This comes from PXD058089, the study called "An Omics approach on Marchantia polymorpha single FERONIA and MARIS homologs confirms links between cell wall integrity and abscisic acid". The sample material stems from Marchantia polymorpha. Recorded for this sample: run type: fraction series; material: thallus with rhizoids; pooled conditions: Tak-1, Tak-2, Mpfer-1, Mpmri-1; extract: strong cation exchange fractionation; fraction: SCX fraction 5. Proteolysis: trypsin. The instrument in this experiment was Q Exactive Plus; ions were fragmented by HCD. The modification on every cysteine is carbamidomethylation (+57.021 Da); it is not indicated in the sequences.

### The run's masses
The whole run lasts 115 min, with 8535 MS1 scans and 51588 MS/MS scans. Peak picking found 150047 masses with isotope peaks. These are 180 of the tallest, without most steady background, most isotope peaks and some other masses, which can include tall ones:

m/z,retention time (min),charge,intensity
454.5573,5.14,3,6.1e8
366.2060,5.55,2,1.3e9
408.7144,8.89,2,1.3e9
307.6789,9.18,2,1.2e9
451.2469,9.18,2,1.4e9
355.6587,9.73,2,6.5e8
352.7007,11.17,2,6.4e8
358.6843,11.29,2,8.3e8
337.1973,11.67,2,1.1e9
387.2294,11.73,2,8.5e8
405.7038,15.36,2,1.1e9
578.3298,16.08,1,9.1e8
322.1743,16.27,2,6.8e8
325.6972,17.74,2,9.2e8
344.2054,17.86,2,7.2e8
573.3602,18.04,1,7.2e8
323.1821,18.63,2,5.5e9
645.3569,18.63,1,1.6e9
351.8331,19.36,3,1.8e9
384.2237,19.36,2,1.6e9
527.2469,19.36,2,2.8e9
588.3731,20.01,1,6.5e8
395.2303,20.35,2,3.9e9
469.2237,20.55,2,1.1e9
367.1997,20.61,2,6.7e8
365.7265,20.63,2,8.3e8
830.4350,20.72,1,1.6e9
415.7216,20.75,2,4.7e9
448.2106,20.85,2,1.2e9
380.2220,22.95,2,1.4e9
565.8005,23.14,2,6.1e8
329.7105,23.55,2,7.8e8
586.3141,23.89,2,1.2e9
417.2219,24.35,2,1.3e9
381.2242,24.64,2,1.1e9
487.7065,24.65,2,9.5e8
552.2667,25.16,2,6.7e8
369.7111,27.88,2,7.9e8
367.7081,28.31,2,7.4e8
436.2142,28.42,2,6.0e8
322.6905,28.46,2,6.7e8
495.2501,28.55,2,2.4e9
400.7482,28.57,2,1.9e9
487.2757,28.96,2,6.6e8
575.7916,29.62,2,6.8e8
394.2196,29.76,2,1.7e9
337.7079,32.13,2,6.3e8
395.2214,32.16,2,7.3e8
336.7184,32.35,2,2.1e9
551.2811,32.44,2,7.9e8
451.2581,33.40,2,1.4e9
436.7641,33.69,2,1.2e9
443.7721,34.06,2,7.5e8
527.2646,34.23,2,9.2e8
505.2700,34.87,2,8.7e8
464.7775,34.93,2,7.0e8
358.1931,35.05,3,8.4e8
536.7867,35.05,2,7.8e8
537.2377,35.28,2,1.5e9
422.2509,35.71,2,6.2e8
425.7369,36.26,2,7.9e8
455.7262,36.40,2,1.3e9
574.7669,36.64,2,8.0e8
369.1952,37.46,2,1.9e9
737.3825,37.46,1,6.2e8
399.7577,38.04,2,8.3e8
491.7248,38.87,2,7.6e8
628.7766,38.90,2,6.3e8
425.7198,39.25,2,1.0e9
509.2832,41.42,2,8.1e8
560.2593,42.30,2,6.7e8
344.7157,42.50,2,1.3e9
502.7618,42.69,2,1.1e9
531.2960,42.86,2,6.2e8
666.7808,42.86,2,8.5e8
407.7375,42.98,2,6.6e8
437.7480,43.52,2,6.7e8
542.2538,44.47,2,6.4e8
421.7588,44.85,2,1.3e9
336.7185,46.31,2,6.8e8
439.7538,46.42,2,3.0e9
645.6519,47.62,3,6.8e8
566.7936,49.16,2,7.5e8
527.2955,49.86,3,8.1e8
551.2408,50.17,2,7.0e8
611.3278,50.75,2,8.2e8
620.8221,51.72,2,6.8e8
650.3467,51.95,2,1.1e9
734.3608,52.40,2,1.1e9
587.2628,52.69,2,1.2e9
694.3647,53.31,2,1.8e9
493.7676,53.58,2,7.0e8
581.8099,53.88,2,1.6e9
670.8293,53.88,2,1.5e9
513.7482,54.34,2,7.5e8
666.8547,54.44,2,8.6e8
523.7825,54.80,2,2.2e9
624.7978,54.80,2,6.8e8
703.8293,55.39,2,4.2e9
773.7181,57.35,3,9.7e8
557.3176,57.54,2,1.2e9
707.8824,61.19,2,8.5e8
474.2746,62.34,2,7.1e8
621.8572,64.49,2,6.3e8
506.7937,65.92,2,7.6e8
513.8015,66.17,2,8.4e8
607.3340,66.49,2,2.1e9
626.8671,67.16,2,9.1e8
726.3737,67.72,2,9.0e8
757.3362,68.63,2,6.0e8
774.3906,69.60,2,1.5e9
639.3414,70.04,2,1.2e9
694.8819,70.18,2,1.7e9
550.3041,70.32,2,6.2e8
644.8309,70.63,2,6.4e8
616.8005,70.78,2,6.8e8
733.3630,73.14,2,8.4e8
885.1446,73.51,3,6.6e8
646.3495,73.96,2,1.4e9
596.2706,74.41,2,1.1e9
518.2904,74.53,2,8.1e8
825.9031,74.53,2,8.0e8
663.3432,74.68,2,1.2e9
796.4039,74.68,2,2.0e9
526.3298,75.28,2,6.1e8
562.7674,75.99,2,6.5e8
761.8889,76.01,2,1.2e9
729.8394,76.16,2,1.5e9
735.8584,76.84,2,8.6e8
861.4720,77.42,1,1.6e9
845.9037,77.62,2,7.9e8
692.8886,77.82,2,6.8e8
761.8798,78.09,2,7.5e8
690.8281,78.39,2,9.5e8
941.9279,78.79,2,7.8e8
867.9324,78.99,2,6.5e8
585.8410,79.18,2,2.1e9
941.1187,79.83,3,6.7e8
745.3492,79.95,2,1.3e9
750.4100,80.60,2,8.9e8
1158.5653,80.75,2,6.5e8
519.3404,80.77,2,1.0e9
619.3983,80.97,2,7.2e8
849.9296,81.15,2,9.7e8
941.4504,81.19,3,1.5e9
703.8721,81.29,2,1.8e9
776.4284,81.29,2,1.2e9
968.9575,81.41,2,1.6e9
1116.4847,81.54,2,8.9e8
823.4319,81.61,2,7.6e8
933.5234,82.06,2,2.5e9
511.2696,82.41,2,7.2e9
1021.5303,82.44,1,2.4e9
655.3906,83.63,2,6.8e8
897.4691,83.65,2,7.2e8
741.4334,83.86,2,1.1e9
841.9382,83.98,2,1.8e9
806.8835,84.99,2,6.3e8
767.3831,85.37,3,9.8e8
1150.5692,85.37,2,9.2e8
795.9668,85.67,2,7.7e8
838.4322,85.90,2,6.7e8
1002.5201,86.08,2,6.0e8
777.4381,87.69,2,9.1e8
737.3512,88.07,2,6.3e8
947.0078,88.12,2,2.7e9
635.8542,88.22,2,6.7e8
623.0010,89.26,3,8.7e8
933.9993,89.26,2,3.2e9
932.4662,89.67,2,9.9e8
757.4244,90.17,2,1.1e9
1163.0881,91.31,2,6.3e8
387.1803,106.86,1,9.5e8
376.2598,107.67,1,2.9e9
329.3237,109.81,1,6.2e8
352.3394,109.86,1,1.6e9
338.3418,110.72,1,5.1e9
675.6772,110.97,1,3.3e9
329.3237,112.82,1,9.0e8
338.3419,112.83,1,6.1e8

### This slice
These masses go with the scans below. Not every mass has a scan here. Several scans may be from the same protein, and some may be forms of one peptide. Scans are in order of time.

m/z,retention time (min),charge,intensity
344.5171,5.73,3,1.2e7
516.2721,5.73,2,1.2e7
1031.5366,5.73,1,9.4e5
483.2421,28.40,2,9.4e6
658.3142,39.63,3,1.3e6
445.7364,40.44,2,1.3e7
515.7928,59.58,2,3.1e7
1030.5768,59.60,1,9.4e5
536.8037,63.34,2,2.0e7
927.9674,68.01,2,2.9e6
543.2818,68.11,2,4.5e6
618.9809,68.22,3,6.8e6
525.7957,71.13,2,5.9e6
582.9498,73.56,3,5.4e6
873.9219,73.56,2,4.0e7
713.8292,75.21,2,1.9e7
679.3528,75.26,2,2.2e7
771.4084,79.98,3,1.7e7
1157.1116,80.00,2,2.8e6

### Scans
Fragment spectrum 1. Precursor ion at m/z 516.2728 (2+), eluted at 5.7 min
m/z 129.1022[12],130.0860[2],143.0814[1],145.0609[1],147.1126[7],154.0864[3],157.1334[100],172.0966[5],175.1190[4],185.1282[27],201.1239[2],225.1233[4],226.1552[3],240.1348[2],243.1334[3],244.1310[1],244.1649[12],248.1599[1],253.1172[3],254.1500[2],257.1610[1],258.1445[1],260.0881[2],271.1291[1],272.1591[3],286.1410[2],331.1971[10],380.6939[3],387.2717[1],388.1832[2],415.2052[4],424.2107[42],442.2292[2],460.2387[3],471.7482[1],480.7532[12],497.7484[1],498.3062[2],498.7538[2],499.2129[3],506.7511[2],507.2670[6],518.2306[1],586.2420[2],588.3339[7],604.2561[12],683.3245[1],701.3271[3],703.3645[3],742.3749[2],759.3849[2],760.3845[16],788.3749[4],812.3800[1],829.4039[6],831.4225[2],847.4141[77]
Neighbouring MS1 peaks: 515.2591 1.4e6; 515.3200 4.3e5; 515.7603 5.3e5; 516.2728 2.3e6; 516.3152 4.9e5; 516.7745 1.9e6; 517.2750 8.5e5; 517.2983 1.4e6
Candidates, best first:
1. AISGDKESPK - 0.99
Ions assigned:
- 157.1334: a2
- 847.4141: y8
- 424.2107: y8 2+
- 185.1282: b2
- 760.3845: y7
- 480.7532: y9 2+
- 129.1022: y1-H2O
- 244.1649: y2
- 331.1971: y3
- 147.1126: y1
- 588.3339: y5
- 829.4039: y8-H2O
- 507.2670: precursor-H2O 2+
- 788.3749: b8
- 415.2052: y8-H2O 2+
- 272.1591: b3
- 460.2387: y4
- 380.6939: y7 2+
- 226.1552: y2-H2O
- 703.3645: y6
- 201.1239: int(IS)
- 130.0860: y1-NH3
- 442.2292: y4-H2O
- 742.3749: y7-H2O
- 254.1500: b3-H2O
- 240.1348: int(KE-H2O)
- 388.1832: int(SGDK)
- 260.0881: int(SGD)
- 471.7482: y9-H2O 2+
- 145.0609: int(SG)
- 258.1445: int(KE)
- 244.1310: int(DK)

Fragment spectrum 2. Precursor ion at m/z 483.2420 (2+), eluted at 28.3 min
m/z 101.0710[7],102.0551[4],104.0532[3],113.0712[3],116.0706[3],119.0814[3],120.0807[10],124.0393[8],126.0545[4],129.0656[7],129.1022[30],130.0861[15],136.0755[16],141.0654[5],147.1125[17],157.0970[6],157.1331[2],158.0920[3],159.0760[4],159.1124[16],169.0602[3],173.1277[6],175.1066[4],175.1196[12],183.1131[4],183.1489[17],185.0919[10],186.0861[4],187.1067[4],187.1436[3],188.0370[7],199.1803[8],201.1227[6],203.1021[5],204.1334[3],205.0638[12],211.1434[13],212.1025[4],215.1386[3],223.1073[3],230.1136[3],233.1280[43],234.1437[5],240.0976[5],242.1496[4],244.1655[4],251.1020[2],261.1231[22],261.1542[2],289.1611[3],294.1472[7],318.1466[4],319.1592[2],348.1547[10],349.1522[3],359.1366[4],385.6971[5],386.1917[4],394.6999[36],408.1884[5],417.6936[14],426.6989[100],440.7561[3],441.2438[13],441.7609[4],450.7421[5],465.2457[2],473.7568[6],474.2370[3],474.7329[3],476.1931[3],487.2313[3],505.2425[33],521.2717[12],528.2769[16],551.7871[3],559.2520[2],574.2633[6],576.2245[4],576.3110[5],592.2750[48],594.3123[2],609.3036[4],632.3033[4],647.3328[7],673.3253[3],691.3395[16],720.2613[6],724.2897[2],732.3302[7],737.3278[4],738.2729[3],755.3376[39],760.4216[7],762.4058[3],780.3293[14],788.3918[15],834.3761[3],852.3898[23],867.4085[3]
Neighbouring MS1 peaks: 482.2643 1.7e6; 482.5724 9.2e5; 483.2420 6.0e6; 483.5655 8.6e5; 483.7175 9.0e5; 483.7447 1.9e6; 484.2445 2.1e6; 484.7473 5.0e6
Candidates, best first:
1. IPYSPNM[+15.9949]K - 0.99
Ions assigned:
- 426.6989: y7 2+
- 592.2750: y5
- 233.1280: int(PY-CO)
- 755.3376: y6
- 394.6999: y7-CH4SO 2+
- 505.2425: y4
- 129.1022: y1-H2O
- 852.3898: y7
- 261.1231: int(PY)
- 183.1489: a2
- 147.1125: y1
- 136.0755: Y immonium
- 691.3395: y6-CH4SO
- 528.2769: y5-CH4SO
- 788.3918: y7-CH4SO
- 130.0861: y1-NH3
- 417.6936: y7-H2O 2+
- 211.1434: b2
- 441.2438: y4-CH4SO
- 348.1547: int(PYS)
- 185.0919: int(SP)
- 294.1472: y2
- 574.2633: y5-H2O
- 157.0970: int(SP-CO)
- 408.1884: y3
- 737.3278: y6-H2O
- 359.1366: int(PNM[+15.9949])
- 212.1025: int(PN)
- 223.1073: int(YS-CO)
- 104.0532: M immonium
- 474.2370: precursor-H2O 2+
- 834.3761: y7-H2O
- 487.2313: y4-H2O
- 559.2520: int(PYSPN)
- 251.1020: int(YS)
Probable second peptide in the scan: GM[+15.9949]LAGSLGDK/2 at m/z 482.74, with b2 205.0638, b3 318.1466, y3 319.1592, y7 647.3328, y8 760.4216

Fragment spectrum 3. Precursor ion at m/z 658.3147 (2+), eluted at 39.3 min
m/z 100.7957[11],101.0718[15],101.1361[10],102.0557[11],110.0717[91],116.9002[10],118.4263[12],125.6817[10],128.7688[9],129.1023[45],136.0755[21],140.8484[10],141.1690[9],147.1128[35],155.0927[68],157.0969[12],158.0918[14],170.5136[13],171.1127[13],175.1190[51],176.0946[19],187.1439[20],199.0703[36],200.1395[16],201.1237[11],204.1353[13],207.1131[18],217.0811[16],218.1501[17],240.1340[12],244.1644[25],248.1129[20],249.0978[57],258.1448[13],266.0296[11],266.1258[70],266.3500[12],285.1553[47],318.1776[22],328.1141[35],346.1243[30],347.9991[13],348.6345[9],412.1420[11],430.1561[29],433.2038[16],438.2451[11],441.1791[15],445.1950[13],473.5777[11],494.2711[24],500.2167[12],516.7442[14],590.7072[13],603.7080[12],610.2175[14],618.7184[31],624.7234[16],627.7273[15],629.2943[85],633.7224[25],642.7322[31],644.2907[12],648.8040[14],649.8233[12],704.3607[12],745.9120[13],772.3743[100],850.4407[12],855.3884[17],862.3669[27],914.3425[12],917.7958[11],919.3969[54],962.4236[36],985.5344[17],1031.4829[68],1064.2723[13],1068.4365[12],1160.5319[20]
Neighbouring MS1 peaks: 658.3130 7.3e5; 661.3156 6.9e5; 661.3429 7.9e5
Candidates, best first: unassigned

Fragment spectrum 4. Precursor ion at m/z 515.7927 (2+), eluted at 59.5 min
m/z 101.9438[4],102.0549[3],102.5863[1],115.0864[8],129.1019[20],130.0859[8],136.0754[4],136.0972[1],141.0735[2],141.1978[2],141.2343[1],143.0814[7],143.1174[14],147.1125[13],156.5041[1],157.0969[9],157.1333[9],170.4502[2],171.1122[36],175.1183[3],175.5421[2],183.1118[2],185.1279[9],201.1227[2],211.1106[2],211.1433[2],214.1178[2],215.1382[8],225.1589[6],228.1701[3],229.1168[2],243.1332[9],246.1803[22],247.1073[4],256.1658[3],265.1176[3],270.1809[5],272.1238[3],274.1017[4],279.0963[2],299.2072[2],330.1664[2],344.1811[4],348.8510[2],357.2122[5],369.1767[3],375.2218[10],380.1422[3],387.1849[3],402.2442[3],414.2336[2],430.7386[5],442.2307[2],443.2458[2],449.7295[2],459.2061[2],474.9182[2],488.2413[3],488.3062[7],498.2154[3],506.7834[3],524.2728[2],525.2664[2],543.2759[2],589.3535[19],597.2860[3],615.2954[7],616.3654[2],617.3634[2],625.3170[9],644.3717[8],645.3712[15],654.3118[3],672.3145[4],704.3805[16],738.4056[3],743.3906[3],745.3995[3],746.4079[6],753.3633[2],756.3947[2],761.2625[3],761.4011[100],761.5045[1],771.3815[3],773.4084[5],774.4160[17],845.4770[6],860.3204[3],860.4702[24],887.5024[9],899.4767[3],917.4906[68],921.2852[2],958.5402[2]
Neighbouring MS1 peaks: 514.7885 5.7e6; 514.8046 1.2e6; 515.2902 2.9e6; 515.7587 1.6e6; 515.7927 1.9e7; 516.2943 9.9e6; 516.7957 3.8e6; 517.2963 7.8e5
Candidates, best first:
1. LGVGDTLEVK - 0.99
Ions assigned:
- 761.4011: y7
- 917.4906: y9
- 171.1122: b2
- 860.4702: y8
- 246.1803: y2
- 129.1019: y1-H2O
- 589.3535: y5
- 704.3805: y6
- 143.1174: a2
- 147.1125: y1
- 375.2218: y3
- 243.1332: int(LE)
- 157.0969: int(GV)
- 215.1382: int(TL)
- 130.0859: y1-NH3
- 488.3062: y4
- 430.7386: y8 2+
- 270.1809: b3
- 357.2122: y3-H2O
- 274.1017: int(GDT)
- 344.1811: y6-NH3 2+
- 272.1238: int(VGD)
- 387.1849: int(GDTL)
- 506.7834: precursor-H2O 2+
- 102.0549: E immonium
- 228.1701: y2-H2O
- 743.3906: y7-H2O
- 899.4767: y9-H2O
- 201.1227: int(EV-CO)
- 229.1168: int(EV)
- 543.2759: b6
- 459.2061: int(DTLE)
- 214.1178: int(GVG)
- 414.2336: a5
- 442.2307: b5
- 525.2664: b6-H2O
- 330.1664: int(DTL)
- 443.2458: int(TLEV)

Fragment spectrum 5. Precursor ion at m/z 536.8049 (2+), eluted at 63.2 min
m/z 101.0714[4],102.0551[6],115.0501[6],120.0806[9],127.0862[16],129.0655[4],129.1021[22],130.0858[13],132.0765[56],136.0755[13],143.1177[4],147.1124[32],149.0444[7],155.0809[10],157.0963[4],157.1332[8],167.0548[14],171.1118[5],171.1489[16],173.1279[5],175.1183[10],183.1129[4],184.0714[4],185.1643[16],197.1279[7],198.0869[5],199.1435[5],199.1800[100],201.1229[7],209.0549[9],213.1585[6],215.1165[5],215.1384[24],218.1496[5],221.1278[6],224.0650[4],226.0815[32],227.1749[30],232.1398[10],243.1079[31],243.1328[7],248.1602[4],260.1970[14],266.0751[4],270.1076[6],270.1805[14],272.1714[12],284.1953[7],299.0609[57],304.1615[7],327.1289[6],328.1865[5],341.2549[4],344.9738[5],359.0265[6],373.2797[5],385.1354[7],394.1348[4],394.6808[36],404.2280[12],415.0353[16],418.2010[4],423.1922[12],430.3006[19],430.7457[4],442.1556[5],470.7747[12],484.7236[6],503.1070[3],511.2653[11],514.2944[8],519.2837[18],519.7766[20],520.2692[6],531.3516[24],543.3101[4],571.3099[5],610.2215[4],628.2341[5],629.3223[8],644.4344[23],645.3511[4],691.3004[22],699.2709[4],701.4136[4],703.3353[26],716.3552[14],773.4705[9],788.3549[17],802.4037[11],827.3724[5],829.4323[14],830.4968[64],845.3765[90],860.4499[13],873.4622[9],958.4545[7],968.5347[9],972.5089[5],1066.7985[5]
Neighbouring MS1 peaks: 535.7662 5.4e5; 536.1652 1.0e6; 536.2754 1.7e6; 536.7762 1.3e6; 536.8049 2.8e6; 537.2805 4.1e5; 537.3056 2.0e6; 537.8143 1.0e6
Candidates, best first:
1. NQGELTGLLK - 0.99
Ions assigned:
- 830.4968: y8
- 147.1124: y1
- 226.0815: b2-NH3
- 243.1079: b2
- 531.3516: y5
- 644.4344: y6
- 129.1021: y1-H2O
- 430.3006: y4
- 260.1970: y2
- 130.0858: y1-NH3
- 470.7747: y9-H2O 2+
- 773.4705: y7
- 284.1953: int(GLL)
- 102.0551: E immonium
- 373.2797: y3
- 101.0714: Q immonium

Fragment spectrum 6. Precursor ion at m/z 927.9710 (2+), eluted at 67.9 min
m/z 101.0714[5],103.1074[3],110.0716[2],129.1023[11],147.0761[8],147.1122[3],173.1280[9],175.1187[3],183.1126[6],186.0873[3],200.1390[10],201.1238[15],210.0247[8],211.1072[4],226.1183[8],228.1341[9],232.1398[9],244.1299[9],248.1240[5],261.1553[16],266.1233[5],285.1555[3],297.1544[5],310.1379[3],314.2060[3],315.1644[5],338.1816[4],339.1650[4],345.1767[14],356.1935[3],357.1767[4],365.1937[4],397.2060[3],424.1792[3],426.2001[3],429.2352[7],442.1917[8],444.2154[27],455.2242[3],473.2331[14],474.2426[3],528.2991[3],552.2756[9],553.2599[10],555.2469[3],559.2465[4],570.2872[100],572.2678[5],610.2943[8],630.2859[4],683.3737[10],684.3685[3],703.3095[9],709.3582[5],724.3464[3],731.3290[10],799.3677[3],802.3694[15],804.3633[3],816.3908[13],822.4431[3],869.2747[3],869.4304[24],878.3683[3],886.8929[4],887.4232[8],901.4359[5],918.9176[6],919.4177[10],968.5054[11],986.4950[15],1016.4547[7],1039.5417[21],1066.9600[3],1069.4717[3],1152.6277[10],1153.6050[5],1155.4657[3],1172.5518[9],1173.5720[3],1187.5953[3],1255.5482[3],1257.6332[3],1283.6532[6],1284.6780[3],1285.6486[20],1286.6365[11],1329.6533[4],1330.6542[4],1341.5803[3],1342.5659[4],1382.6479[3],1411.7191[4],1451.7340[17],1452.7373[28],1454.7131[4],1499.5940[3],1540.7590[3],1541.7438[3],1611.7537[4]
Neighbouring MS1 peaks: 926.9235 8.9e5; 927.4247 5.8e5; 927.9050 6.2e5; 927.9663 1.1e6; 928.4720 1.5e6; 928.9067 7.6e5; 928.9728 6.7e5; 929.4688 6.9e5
Candidates, best first:
1. DKAEQMIAVGELPPDNK - 0.99
Ions assigned:
- 570.2872: y5
- 444.2154: b4
- 869.4304: y8
- 1039.5417: y10
- 1285.6486: b12
- 261.1553: y2
- 986.4950: b9
- 473.2331: y4
- 816.3908: b7
- 129.1023: y1-H2O
- 968.5054: y9
- 683.3737: y6
- 553.2599: y5-NH3
- 1152.6277: y11
- 200.1390: int(KA)
- 1172.5518: b11
- 552.2756: y5-H2O
- 228.1341: int(AVG)
- 244.1299: b2
- 703.3095: b6
- 887.4232: b8
- 226.1183: b2-H2O
- 1283.6532: y12
- 572.2678: b5
- 101.0714: Q immonium
- 315.1644: b3
- 297.1544: b3-H2O
- 357.1767: int(AVGE)
- 1411.7191: y13
- 455.2242: y4-H2O
- 555.2469: b5-NH3
- 1540.7590: y14
- 424.1792: int(PPDN)
- 310.1379: int(PPD)
- 397.2060: int(GELP)
- 147.1122: y1
- 426.2001: b4-H2O
- 799.3677: b7-NH3

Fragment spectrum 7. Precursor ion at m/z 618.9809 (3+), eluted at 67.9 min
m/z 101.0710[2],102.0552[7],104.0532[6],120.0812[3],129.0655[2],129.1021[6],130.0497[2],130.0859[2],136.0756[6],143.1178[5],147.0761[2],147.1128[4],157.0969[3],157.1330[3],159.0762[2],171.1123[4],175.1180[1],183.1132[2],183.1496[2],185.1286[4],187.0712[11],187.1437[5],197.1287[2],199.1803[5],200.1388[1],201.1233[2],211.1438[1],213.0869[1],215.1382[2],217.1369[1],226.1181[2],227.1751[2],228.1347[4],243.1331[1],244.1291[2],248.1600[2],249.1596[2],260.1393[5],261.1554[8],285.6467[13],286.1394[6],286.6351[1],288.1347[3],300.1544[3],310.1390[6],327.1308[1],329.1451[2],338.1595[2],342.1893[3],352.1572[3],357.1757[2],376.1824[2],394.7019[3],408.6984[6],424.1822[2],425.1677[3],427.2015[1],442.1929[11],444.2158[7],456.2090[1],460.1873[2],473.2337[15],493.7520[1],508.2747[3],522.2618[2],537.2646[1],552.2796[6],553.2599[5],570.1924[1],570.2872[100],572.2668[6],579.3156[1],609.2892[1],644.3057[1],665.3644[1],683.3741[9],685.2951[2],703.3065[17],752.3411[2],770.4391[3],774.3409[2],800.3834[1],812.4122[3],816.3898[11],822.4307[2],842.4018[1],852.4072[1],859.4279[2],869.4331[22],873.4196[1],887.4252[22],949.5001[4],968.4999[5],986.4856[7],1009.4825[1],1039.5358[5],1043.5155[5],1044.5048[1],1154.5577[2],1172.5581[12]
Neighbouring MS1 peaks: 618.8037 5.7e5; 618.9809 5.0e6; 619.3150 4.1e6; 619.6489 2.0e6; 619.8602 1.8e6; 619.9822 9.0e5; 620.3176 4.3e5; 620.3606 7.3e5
The same neutral mass as scan 6, at another charge and at about the same time. Recurring here: that scan's y1, y2, y4, y5, y6, y8, y9 and y10.
Candidates, best first:
1. DKAEQMIAVGELPPDNK - 0.99
Ions assigned:
- 570.2872: y5
- 887.4252: b8
- 869.4331: y8
- 703.3065: b6
- 473.2337: y4
- 285.6467: y5 2+
- 1172.5581: b11
- 816.3898: b7
- 187.0712: int(GE)
- 683.3741: y6
- 261.1554: y2
- 102.0552: E immonium
- 572.2668: b5
- 552.2796: y5-H2O
- 129.1021: y1-H2O
- 408.6984: b7 2+
- 286.1394: int(VGE)
- 310.1390: int(PPD)
- 104.0532: M immonium
- 968.4999: y9
- 143.1178: int(AV-CO)
- 553.2599: y5-NH3
- 1043.5155: b10
- 1039.5358: y10
- 147.1128: y1
- 228.1347: int(AVG)
- 171.1123: int(AV)
- 185.1286: int(IA)
- 300.1544: int(GEL)
- 812.4122: y7
- 157.0969: int(VG)
- 352.1572: b6 2+
- 342.1893: y6 2+
- 157.1330: int(IA-CO)
- 424.1822: int(PPDN)
- 376.1824: y3
- 215.1382: int(EL-CO)
- 101.0710: Q immonium
- 859.4279: a8
- 244.1291: b2
- 1154.5577: b11-H2O
- 460.1873: int(AEQM)
- 357.1757: int(AVGE)
- 329.1451: int(AEQ)
- 685.2951: b6-H2O
- 522.2618: b10 2+
- 159.0762: int(GE-CO)
- 226.1181: b2-H2O
- 130.0859: y1-NH3
- 183.1496: int(LP-CO)
- 456.2090: y4-NH3
- 327.1308: int(PDN)
- 243.1331: int(EL)
- 665.3644: y6-H2O
- 211.1438: int(LP)
- 213.0869: int(PD)
- 852.4072: y8-NH3
- 200.1388: int(KA)
- 493.7520: b9 2+
- 286.6351: b5 2+

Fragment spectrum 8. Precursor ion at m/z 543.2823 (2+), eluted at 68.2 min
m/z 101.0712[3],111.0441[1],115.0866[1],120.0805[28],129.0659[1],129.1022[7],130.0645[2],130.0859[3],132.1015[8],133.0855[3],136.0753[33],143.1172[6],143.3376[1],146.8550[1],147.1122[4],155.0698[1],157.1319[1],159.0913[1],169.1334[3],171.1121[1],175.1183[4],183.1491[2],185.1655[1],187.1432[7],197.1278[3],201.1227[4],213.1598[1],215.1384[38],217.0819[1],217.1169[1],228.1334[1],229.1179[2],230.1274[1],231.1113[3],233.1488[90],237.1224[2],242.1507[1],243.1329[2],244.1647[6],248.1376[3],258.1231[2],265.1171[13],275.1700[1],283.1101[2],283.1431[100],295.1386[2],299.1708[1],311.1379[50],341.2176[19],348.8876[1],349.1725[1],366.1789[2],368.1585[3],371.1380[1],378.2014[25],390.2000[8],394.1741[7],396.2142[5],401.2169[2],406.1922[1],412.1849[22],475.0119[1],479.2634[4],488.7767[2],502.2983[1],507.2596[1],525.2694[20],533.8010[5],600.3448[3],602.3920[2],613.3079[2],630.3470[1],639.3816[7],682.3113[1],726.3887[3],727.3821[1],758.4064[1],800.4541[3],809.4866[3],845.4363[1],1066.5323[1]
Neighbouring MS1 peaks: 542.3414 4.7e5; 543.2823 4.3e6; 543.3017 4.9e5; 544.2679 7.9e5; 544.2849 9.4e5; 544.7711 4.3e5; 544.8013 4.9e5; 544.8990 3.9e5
Candidates, best first: none found

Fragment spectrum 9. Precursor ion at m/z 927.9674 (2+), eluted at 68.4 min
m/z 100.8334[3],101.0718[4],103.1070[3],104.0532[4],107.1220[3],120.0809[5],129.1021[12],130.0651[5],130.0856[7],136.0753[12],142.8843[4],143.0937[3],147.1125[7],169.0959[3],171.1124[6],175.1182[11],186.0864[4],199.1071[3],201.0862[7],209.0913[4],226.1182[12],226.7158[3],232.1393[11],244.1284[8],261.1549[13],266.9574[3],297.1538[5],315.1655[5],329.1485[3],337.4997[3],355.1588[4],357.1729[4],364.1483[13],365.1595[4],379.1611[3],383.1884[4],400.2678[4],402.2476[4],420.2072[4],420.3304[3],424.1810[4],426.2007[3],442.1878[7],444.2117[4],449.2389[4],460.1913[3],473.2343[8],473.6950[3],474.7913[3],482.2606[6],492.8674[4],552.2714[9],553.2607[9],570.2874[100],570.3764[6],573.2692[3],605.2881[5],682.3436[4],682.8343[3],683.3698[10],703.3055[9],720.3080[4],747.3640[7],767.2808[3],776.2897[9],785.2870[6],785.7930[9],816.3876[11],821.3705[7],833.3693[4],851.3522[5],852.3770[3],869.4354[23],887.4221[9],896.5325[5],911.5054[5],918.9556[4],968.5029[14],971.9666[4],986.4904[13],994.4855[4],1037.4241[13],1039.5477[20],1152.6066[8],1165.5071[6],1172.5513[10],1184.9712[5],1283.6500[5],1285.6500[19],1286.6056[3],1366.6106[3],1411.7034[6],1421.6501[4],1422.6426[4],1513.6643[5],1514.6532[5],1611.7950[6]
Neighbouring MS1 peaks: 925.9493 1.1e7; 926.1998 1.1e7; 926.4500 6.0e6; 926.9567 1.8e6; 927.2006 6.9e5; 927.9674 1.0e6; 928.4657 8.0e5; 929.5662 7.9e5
Same neutral mass as scan 7, at another charge. Shared peaks include that scan's y1, y2, y4, y5, y6, y8, y9 and y10.
Candidates, best first:
1. DKAEQMIAVGELPPDNK - 0.99
Ions assigned:
- 570.2874: y5
- 869.4354: y8
- 1039.5477: y10
- 1285.6500: b12
- 968.5029: y9
- 986.4904: b9
- 261.1549: y2
- 129.1021: y1-H2O
- 226.1182: b2-H2O
- 816.3876: b7
- 1172.5513: b11
- 683.3698: y6
- 887.4221: b8
- 703.3055: b6
- 553.2607: y5-NH3
- 552.2714: y5-H2O
- 473.2343: y4
- 1152.6066: y11
- 244.1284: b2
- 201.0862: int(AE)
- 130.0856: y1-NH3
- 147.1125: y1
- 171.1124: int(AV)
- 1611.7950: y15
- 1411.7034: y13
- 1283.6500: y12
- 297.1538: b3-H2O
- 315.1655: b3
- 424.1810: int(PPDN)
- 104.0532: M immonium
- 444.2117: b4
- 918.9556: precursor-H2O 2+
- 357.1729: int(AVGE)
- 101.0718: Q immonium
- 426.2007: b4-H2O

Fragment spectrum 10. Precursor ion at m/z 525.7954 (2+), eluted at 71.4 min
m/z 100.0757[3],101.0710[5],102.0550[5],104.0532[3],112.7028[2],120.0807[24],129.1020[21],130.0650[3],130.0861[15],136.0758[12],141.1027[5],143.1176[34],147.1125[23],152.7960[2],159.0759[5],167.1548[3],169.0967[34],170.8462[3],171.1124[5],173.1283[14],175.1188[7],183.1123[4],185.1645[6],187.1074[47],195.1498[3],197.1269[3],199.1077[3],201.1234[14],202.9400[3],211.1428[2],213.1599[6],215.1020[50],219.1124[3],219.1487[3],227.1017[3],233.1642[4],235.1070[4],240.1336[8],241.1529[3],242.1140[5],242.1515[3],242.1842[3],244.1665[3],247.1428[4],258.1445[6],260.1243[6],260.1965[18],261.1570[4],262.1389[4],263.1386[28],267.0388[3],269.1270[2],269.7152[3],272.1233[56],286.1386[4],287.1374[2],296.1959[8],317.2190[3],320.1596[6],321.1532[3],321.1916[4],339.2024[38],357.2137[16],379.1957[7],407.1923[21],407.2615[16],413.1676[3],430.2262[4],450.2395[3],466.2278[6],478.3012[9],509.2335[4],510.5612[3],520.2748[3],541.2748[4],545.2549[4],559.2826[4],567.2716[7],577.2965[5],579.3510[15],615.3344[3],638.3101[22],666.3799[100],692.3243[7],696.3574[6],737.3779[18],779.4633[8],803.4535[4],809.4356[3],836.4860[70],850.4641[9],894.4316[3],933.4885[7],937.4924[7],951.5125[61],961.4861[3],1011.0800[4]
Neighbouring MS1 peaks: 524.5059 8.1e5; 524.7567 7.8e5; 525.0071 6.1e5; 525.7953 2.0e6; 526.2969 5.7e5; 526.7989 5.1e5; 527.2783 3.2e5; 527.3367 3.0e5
Candidates, best first:
1. VDGISTAFIK - 0.99
Ions assigned:
- 666.3799: y6
- 836.4860: y8
- 951.5125: y9
- 272.1233: b3
- 215.1020: b2
- 187.1074: a2
- 143.1176: int(GI-CO)
- 120.0807: F immonium
- 147.1125: y1
- 407.1923: int(STAF)
- 129.1020: y1-H2O
- 260.1965: y2
- 407.2615: y3
- 130.0861: y1-NH3
- 579.3510: y5
- 478.3012: y4
- 779.4633: y7
- 240.1336: int(GIS-H2O)
- 260.1243: int(STA)
- 320.1596: int(TAF)
- 258.1445: int(GIS)
- 171.1124: int(GI)
- 242.1140: int(STA-H2O)
- 233.1642: int(FI-CO)
- 261.1570: int(FI)
- 286.1386: int(DGI)
- 219.1124: int(AF)
- 242.1842: y2-H2O
Probable second peptide in the scan: LSLVATGFDK/2 at m/z 525.80, with b2 201.1234, y2 262.1389, y4 466.2278, y5 567.2716, y6 638.3101, y7 737.3779, y8 850.4641, y9 937.4924

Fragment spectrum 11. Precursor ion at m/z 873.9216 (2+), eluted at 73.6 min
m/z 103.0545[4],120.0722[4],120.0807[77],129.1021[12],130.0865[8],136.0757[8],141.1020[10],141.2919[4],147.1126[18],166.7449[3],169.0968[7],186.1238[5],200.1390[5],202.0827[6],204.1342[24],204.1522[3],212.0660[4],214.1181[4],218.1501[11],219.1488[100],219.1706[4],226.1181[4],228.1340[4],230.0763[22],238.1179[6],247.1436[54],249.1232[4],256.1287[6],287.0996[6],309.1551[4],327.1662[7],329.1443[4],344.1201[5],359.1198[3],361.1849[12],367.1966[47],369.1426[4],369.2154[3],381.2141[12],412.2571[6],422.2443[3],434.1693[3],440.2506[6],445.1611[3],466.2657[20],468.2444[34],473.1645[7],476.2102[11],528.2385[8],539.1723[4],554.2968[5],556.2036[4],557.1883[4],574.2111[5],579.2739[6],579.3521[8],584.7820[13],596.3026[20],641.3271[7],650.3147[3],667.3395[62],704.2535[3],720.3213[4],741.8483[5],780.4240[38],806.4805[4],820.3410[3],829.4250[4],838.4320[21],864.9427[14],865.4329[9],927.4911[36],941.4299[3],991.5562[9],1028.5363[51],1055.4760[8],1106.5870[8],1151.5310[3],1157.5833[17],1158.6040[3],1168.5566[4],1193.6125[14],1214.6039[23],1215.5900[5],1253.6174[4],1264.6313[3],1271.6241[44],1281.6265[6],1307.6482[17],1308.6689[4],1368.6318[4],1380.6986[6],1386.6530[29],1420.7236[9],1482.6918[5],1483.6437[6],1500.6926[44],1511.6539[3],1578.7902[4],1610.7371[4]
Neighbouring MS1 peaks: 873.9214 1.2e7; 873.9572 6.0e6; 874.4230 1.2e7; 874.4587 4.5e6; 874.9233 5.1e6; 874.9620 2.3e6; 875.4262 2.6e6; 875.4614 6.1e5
Candidates, best first:
1. FVNDGGETFIAQSYAK - 0.99
Ions assigned:
- 219.1488: a2
- 120.0807: F immonium
- 667.3395: y6
- 247.1436: b2
- 1028.5363: y9
- 1271.6241: y12
- 1500.6926: y14
- 780.4240: y7
- 927.4911: y8
- 468.2444: y4
- 1386.6530: y13
- 1214.6039: y11
- 230.0763: int(ND)
- 596.3026: y5
- 147.1126: y1
- 1157.5833: y10
- 129.1021: y1-H2O
- 381.2141: y3
- 361.1849: b3
- 476.2102: b4
- 218.1501: y2
- 136.0757: Y immonium
- 130.0865: y1-NH3
- 287.0996: int(NDG)
- 579.2739: y5-NH3
- 202.0827: int(ND-CO)
- 344.1201: int(NDGG)
- 186.1238: int(VN-CO)
- 741.8483: y14-H2O 2+
- 200.1390: y2-H2O
- 1482.6918: y14-H2O
- 214.1181: int(VN)
- 1368.6318: y13-H2O
- 1253.6174: y12-H2O
- 329.1443: int(VND)
- 249.1232: int(TF)
- 1151.5310: b11
- 359.1198: int(DGGE)
- 820.3410: b8
- 650.3147: y6-NH3
Probable second peptide in the scan: APGTLNSDGQNLLVYGK/2 at m/z 873.96, with b2 169.0968, y2 204.1342, b3 226.1181, b4 327.1662, y3 367.1966, b5 440.2506, y4 466.2657, y5 579.3521, b7 641.3271, y7 806.4805, b10 941.4299, y9 991.5562, b11 1055.4760, y10 1106.5870, b12 1168.5566, y11 1193.6125, y12 1307.6482

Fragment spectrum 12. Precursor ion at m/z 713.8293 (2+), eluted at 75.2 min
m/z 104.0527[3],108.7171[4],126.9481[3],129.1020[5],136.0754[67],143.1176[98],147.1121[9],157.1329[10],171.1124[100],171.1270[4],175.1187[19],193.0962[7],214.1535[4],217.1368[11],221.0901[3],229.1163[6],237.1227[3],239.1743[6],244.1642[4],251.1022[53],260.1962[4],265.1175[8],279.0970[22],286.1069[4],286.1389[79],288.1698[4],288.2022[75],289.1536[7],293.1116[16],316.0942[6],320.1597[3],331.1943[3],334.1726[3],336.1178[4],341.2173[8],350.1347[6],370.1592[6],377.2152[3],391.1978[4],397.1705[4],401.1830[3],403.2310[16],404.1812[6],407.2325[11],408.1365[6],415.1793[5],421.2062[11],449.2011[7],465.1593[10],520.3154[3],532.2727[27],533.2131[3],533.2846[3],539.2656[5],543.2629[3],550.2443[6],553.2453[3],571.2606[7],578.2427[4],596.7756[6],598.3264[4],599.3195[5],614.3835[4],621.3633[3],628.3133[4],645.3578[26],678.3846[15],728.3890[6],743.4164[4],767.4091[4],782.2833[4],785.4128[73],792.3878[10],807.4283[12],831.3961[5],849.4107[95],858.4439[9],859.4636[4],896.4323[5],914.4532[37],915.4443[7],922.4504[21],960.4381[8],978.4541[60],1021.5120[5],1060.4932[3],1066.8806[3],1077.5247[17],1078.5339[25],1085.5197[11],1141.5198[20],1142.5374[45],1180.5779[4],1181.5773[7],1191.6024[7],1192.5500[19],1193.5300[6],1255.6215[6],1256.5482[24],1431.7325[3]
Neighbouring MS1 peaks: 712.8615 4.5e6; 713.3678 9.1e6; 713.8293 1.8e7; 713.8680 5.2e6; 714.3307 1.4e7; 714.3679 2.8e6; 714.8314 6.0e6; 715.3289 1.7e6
Candidates, best first:
1. GLDYEGM[+15.9949]IEDLR - 0.99
Ions assigned:
- 171.1124: b2
- 143.1176: a2
- 849.4107: y7
- 286.1389: b3
- 288.2022: y2
- 785.4128: y7-CH4SO
- 136.0754: Y immonium
- 978.4541: y8
- 251.1022: int(DY-CO)
- 914.4532: y8-CH4SO
- 532.2727: y4
- 645.3578: y5
- 1256.5482: y10
- 279.0970: int(DY)
- 1141.5198: y9
- 175.1187: y1
- 1192.5500: y10-CH4SO
- 1077.5247: y9-CH4SO
- 293.1116: int(YE)
- 403.2310: y3
- 421.2062: a4
- 465.1593: int(DYEG)
- 792.3878: y6
- 960.4381: y8-H2O
- 265.1175: int(YE-CO)
- 449.2011: b4
- 571.2606: y9 2+
- 408.1365: int(DYE)
- 728.3890: y6-CH4SO
- 350.1347: int(YEG)
- 229.1163: int(LD)
- 831.3961: y7-H2O
- 539.2656: y9-CH4SO 2+
- 578.2427: b5
- 104.0527: M immonium

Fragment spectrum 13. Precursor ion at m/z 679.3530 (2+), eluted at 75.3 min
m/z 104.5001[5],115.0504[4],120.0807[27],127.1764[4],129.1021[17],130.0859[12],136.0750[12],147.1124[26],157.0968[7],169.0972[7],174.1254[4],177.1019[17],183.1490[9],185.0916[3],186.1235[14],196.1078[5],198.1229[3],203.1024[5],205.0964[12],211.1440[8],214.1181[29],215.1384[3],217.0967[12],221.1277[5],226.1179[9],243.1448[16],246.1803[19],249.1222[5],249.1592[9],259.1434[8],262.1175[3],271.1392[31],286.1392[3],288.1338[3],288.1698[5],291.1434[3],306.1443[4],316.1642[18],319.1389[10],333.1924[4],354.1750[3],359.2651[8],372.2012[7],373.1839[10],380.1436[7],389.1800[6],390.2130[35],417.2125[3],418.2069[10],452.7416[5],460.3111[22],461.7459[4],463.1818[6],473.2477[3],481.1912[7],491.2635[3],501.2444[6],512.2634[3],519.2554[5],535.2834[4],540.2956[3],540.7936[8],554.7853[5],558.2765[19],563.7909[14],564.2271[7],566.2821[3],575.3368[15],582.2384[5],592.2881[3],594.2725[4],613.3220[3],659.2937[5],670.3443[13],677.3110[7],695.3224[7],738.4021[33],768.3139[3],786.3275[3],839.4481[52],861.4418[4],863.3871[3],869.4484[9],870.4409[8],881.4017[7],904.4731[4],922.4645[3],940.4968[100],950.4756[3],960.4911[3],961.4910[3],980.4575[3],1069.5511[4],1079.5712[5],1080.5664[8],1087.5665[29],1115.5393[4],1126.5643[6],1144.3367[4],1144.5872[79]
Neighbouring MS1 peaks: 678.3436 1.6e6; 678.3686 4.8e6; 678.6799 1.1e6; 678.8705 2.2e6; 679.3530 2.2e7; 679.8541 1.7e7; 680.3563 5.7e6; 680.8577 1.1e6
Candidates, best first:
1. GGVGFTTYDTIVK - 0.99
Ions assigned:
- 940.4968: y8
- 1144.5872: y10
- 839.4481: y7
- 390.2130: a5
- 738.4021: y6
- 271.1392: b4
- 214.1181: b3
- 1087.5665: y9
- 120.0807: F immonium
- 147.1124: y1
- 460.3111: y4
- 246.1803: y2
- 177.1019: int(GF-CO)
- 129.1021: y1-H2O
- 243.1448: a4
- 575.3368: y5
- 186.1235: a3
- 563.7909: y10-H2O 2+
- 670.3443: precursor-H2O 2+
- 205.0964: int(GF)
- 136.0750: Y immonium
- 130.0859: y1-NH3
- 418.2069: b5
- 359.2651: y3
- 481.1912: int(TTYD)
- 157.0968: int(GV)
- 380.1436: int(TYD)
- 501.2444: b6-H2O
- 196.1078: b3-H2O
- 203.1024: int(TT)
- 249.1222: int(FT)
- 221.1277: int(FT-CO)
- 519.2554: b6
- 306.1443: int(GFT)
- 461.7459: y8-H2O 2+
- 535.2834: y9-H2O 2+
- 115.0504: b2
- 1069.5511: y9-H2O
- 613.3220: y11-H2O 2+
- 185.0916: int(TT-H2O)
- 215.1384: int(TI)
- 288.1338: int(GFT-H2O)
- 491.2635: a6

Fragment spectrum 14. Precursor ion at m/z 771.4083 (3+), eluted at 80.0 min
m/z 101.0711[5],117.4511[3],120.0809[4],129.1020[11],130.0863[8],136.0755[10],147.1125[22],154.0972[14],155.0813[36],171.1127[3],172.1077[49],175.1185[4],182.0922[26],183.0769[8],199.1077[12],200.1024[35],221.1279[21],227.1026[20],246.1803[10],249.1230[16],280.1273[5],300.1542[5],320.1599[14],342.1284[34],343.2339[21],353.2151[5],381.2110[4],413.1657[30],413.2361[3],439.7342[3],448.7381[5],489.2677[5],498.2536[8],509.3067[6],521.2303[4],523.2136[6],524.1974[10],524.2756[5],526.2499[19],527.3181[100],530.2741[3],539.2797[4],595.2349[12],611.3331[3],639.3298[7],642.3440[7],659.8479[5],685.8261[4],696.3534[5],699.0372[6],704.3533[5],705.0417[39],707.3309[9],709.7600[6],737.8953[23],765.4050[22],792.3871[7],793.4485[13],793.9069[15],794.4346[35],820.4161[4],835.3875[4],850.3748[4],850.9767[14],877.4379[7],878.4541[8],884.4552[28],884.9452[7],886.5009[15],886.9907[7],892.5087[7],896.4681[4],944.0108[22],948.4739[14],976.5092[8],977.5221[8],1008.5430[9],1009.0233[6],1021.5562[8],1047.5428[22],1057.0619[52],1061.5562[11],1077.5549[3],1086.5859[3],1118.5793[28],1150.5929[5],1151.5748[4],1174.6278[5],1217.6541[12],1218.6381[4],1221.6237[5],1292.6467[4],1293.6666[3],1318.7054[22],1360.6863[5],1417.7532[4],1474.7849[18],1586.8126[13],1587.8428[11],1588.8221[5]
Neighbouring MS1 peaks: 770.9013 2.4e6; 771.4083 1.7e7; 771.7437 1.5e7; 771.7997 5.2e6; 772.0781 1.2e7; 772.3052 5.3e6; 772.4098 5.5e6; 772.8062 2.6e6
Candidates, best first:
1. QAPEDAILGVTVAYNKDPSPVK - 0.99
Ions assigned:
- 527.3181: y5
- 1057.0619: y20 2+
- 172.1077: a2
- 705.0417: y20 3+
- 794.4346: y15 2+
- 200.1024: b2
- 342.1284: int(PED)
- 413.1657: int(APED)
- 1118.5793: y10
- 884.4552: b17-H2O 2+
- 182.0922: b2-H2O
- 737.8953: y14 2+
- 765.4050: precursor-H2O 3+
- 147.1125: y1
- 944.0108: y18 2+
- 1047.5428: y9
- 1318.7054: y12
- 343.2339: y3
- 227.1026: int(PE)
- 526.2499: int(PEDAI)
- 1474.7849: y14
- 886.5009: y17 2+
- 850.9767: y16 2+
- 595.2349: b6-NH3
- 1217.6541: y11
- 199.1077: int(PE-CO)
- 129.1020: y1-H2O
- 524.1974: b5-NH3
- 136.0755: Y immonium
- 246.1803: y2
- 1008.5430: y19 2+
- 707.3309: b7-H2O
- 130.0863: y1-NH3
- 183.0769: b2-NH3
- 976.5092: b10-H2O
- 642.3440: y6
- 877.4379: b9-H2O
- 639.3298: int(PEDAIL)
- 884.9452: b17-NH3 2+
- 509.3067: y5-H2O
- 523.2136: b5-H2O
- 659.8479: y12 2+
- 524.2756: y9 2+
- 101.0711: a1
- 300.1542: int(DAI)
- 280.1273: b3-NH3
- 381.2110: int(PSPV)
- 1417.7532: y13
- 820.4161: b8-H2O
- 521.2303: int(YNKD)
- 171.1127: int(LG)
- 1077.5549: b11-H2O
- 413.2361: y4-NH3

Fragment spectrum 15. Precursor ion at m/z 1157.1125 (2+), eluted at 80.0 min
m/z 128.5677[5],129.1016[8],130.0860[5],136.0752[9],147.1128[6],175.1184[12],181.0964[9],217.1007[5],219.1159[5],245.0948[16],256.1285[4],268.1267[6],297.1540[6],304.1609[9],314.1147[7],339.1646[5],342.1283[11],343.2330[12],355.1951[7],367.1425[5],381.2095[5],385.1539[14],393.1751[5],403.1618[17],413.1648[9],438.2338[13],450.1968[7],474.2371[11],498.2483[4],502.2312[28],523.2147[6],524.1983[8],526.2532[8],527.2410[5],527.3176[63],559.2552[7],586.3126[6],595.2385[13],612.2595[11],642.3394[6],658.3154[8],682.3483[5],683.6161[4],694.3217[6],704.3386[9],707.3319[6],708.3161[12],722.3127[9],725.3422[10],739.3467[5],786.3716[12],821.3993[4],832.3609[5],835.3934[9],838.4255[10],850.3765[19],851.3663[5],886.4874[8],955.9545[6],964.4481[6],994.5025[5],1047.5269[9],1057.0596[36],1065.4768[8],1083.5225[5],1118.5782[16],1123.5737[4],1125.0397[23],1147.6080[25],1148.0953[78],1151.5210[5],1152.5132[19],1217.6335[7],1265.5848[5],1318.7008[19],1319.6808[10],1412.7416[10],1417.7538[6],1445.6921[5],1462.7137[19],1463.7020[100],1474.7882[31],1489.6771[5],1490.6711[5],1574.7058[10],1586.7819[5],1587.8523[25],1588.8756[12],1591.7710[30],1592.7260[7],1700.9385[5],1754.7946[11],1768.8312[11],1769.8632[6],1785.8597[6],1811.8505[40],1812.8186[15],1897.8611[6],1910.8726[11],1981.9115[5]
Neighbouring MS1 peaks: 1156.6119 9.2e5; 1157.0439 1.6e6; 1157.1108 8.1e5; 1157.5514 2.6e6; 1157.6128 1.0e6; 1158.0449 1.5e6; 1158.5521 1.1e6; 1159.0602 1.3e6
Candidates, best first:
1. QAPEDAILGVTVAYNKDPSPVK as its M+1 isotope - 0.99
Ions assigned:
- 1148.0953: precursor-NH3 2+
- 527.3176: y5
- 1057.0596: y20 2+
- 1474.7882: y14
- 1587.8523: y15
- 1147.6080: precursor-H2O 2+
- 1318.7008: y12
- 1118.5782: y10
- 595.2385: b6-NH3
- 708.3161: b7-NH3
- 343.2330: y3
- 612.2595: b6
- 342.1283: int(PED)
- 1768.8312: b17-NH3
- 838.4255: b8
- 725.3422: b7
- 1047.5269: y9
- 136.0752: Y immonium
- 413.1648: int(APED)
- 129.1016: y1-H2O
- 886.4874: y17 2+
- 524.1983: b5-NH3
- 1217.6335: y11
- 1417.7538: y13
- 642.3394: y6
- 1785.8597: b17
- 523.2147: b5-H2O
- 147.1128: y1
- 297.1540: b3
- 707.3319: b7-H2O
- 994.5025: b10
- 1700.9385: y16
- 381.2095: int(PSPV)
- 130.0860: y1-NH3
- 821.3993: b8-NH3

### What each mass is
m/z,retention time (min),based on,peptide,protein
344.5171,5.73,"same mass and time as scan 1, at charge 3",AISGDKESPK,NADH-cytochrome b5 reductase (A0AAF6BNX1)
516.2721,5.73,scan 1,AISGDKESPK,NADH-cytochrome b5 reductase (A0AAF6BNX1)
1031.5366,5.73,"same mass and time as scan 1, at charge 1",AISGDKESPK,NADH-cytochrome b5 reductase (A0AAF6BNX1)
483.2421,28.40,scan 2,IPYSPNM[+15.9949]K,NADH-cytochrome b5 reductase (A0AAF6BNX1)
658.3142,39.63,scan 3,unlabelled,-
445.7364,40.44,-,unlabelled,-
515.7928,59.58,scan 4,LGVGDTLEVK,NADH-cytochrome b5 reductase (A0AAF6BNX1)
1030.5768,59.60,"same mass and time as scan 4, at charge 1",LGVGDTLEVK,NADH-cytochrome b5 reductase (A0AAF6BNX1)
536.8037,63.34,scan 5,NQGELTGLLK,NADH-cytochrome b5 reductase (A0AAF6BNX1)
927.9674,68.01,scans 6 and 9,DKAEQMIAVGELPPDNK,Uncharacterized protein (A0A176VQR3)
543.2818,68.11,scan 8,unlabelled,-
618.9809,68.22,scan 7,DKAEQMIAVGELPPDNK,Uncharacterized protein (A0A176VQR3)
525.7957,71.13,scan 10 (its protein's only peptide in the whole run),VDGISTAFIK,MYND-type domain-containing protein (A0A176VUD4) (rests on one peptide)
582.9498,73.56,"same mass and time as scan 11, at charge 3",FVNDGGETFIAQSYAK,Aspartate aminotransferase (A0A176WMD2)
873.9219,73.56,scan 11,FVNDGGETFIAQSYAK,Aspartate aminotransferase (A0A176WMD2)
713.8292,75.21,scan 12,GLDYEGM[+15.9949]IEDLR,Aspartate aminotransferase (A0A176WMD2)
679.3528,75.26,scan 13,GGVGFTTYDTIVK,NADH-cytochrome b5 reductase (A0AAF6BNX1)
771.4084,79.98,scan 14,QAPEDAILGVTVAYNKDPSPVK,Aspartate aminotransferase (A0A176WMD2)
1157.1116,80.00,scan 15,QAPEDAILGVTVAYNKDPSPVK as its M+1 isotope,Aspartate aminotransferase (A0A176WMD2)

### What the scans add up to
- Scans 1, 2, 4, 5 and 13: 5 peptides of NADH-cytochrome b5 reductase (Mp_6g05680, A0AAF6BNX1). These scans cover residues 231-240, 246-253, 328-340 and 362-381 of its 393 residues.
- Scans 11, 12, 14 and 15: 3 peptides of Aspartate aminotransferase (AXG93_1593s1780, A0A176WMD2). These scans cover residues 121-142, 272-283 and 349-364 of its 519 residues.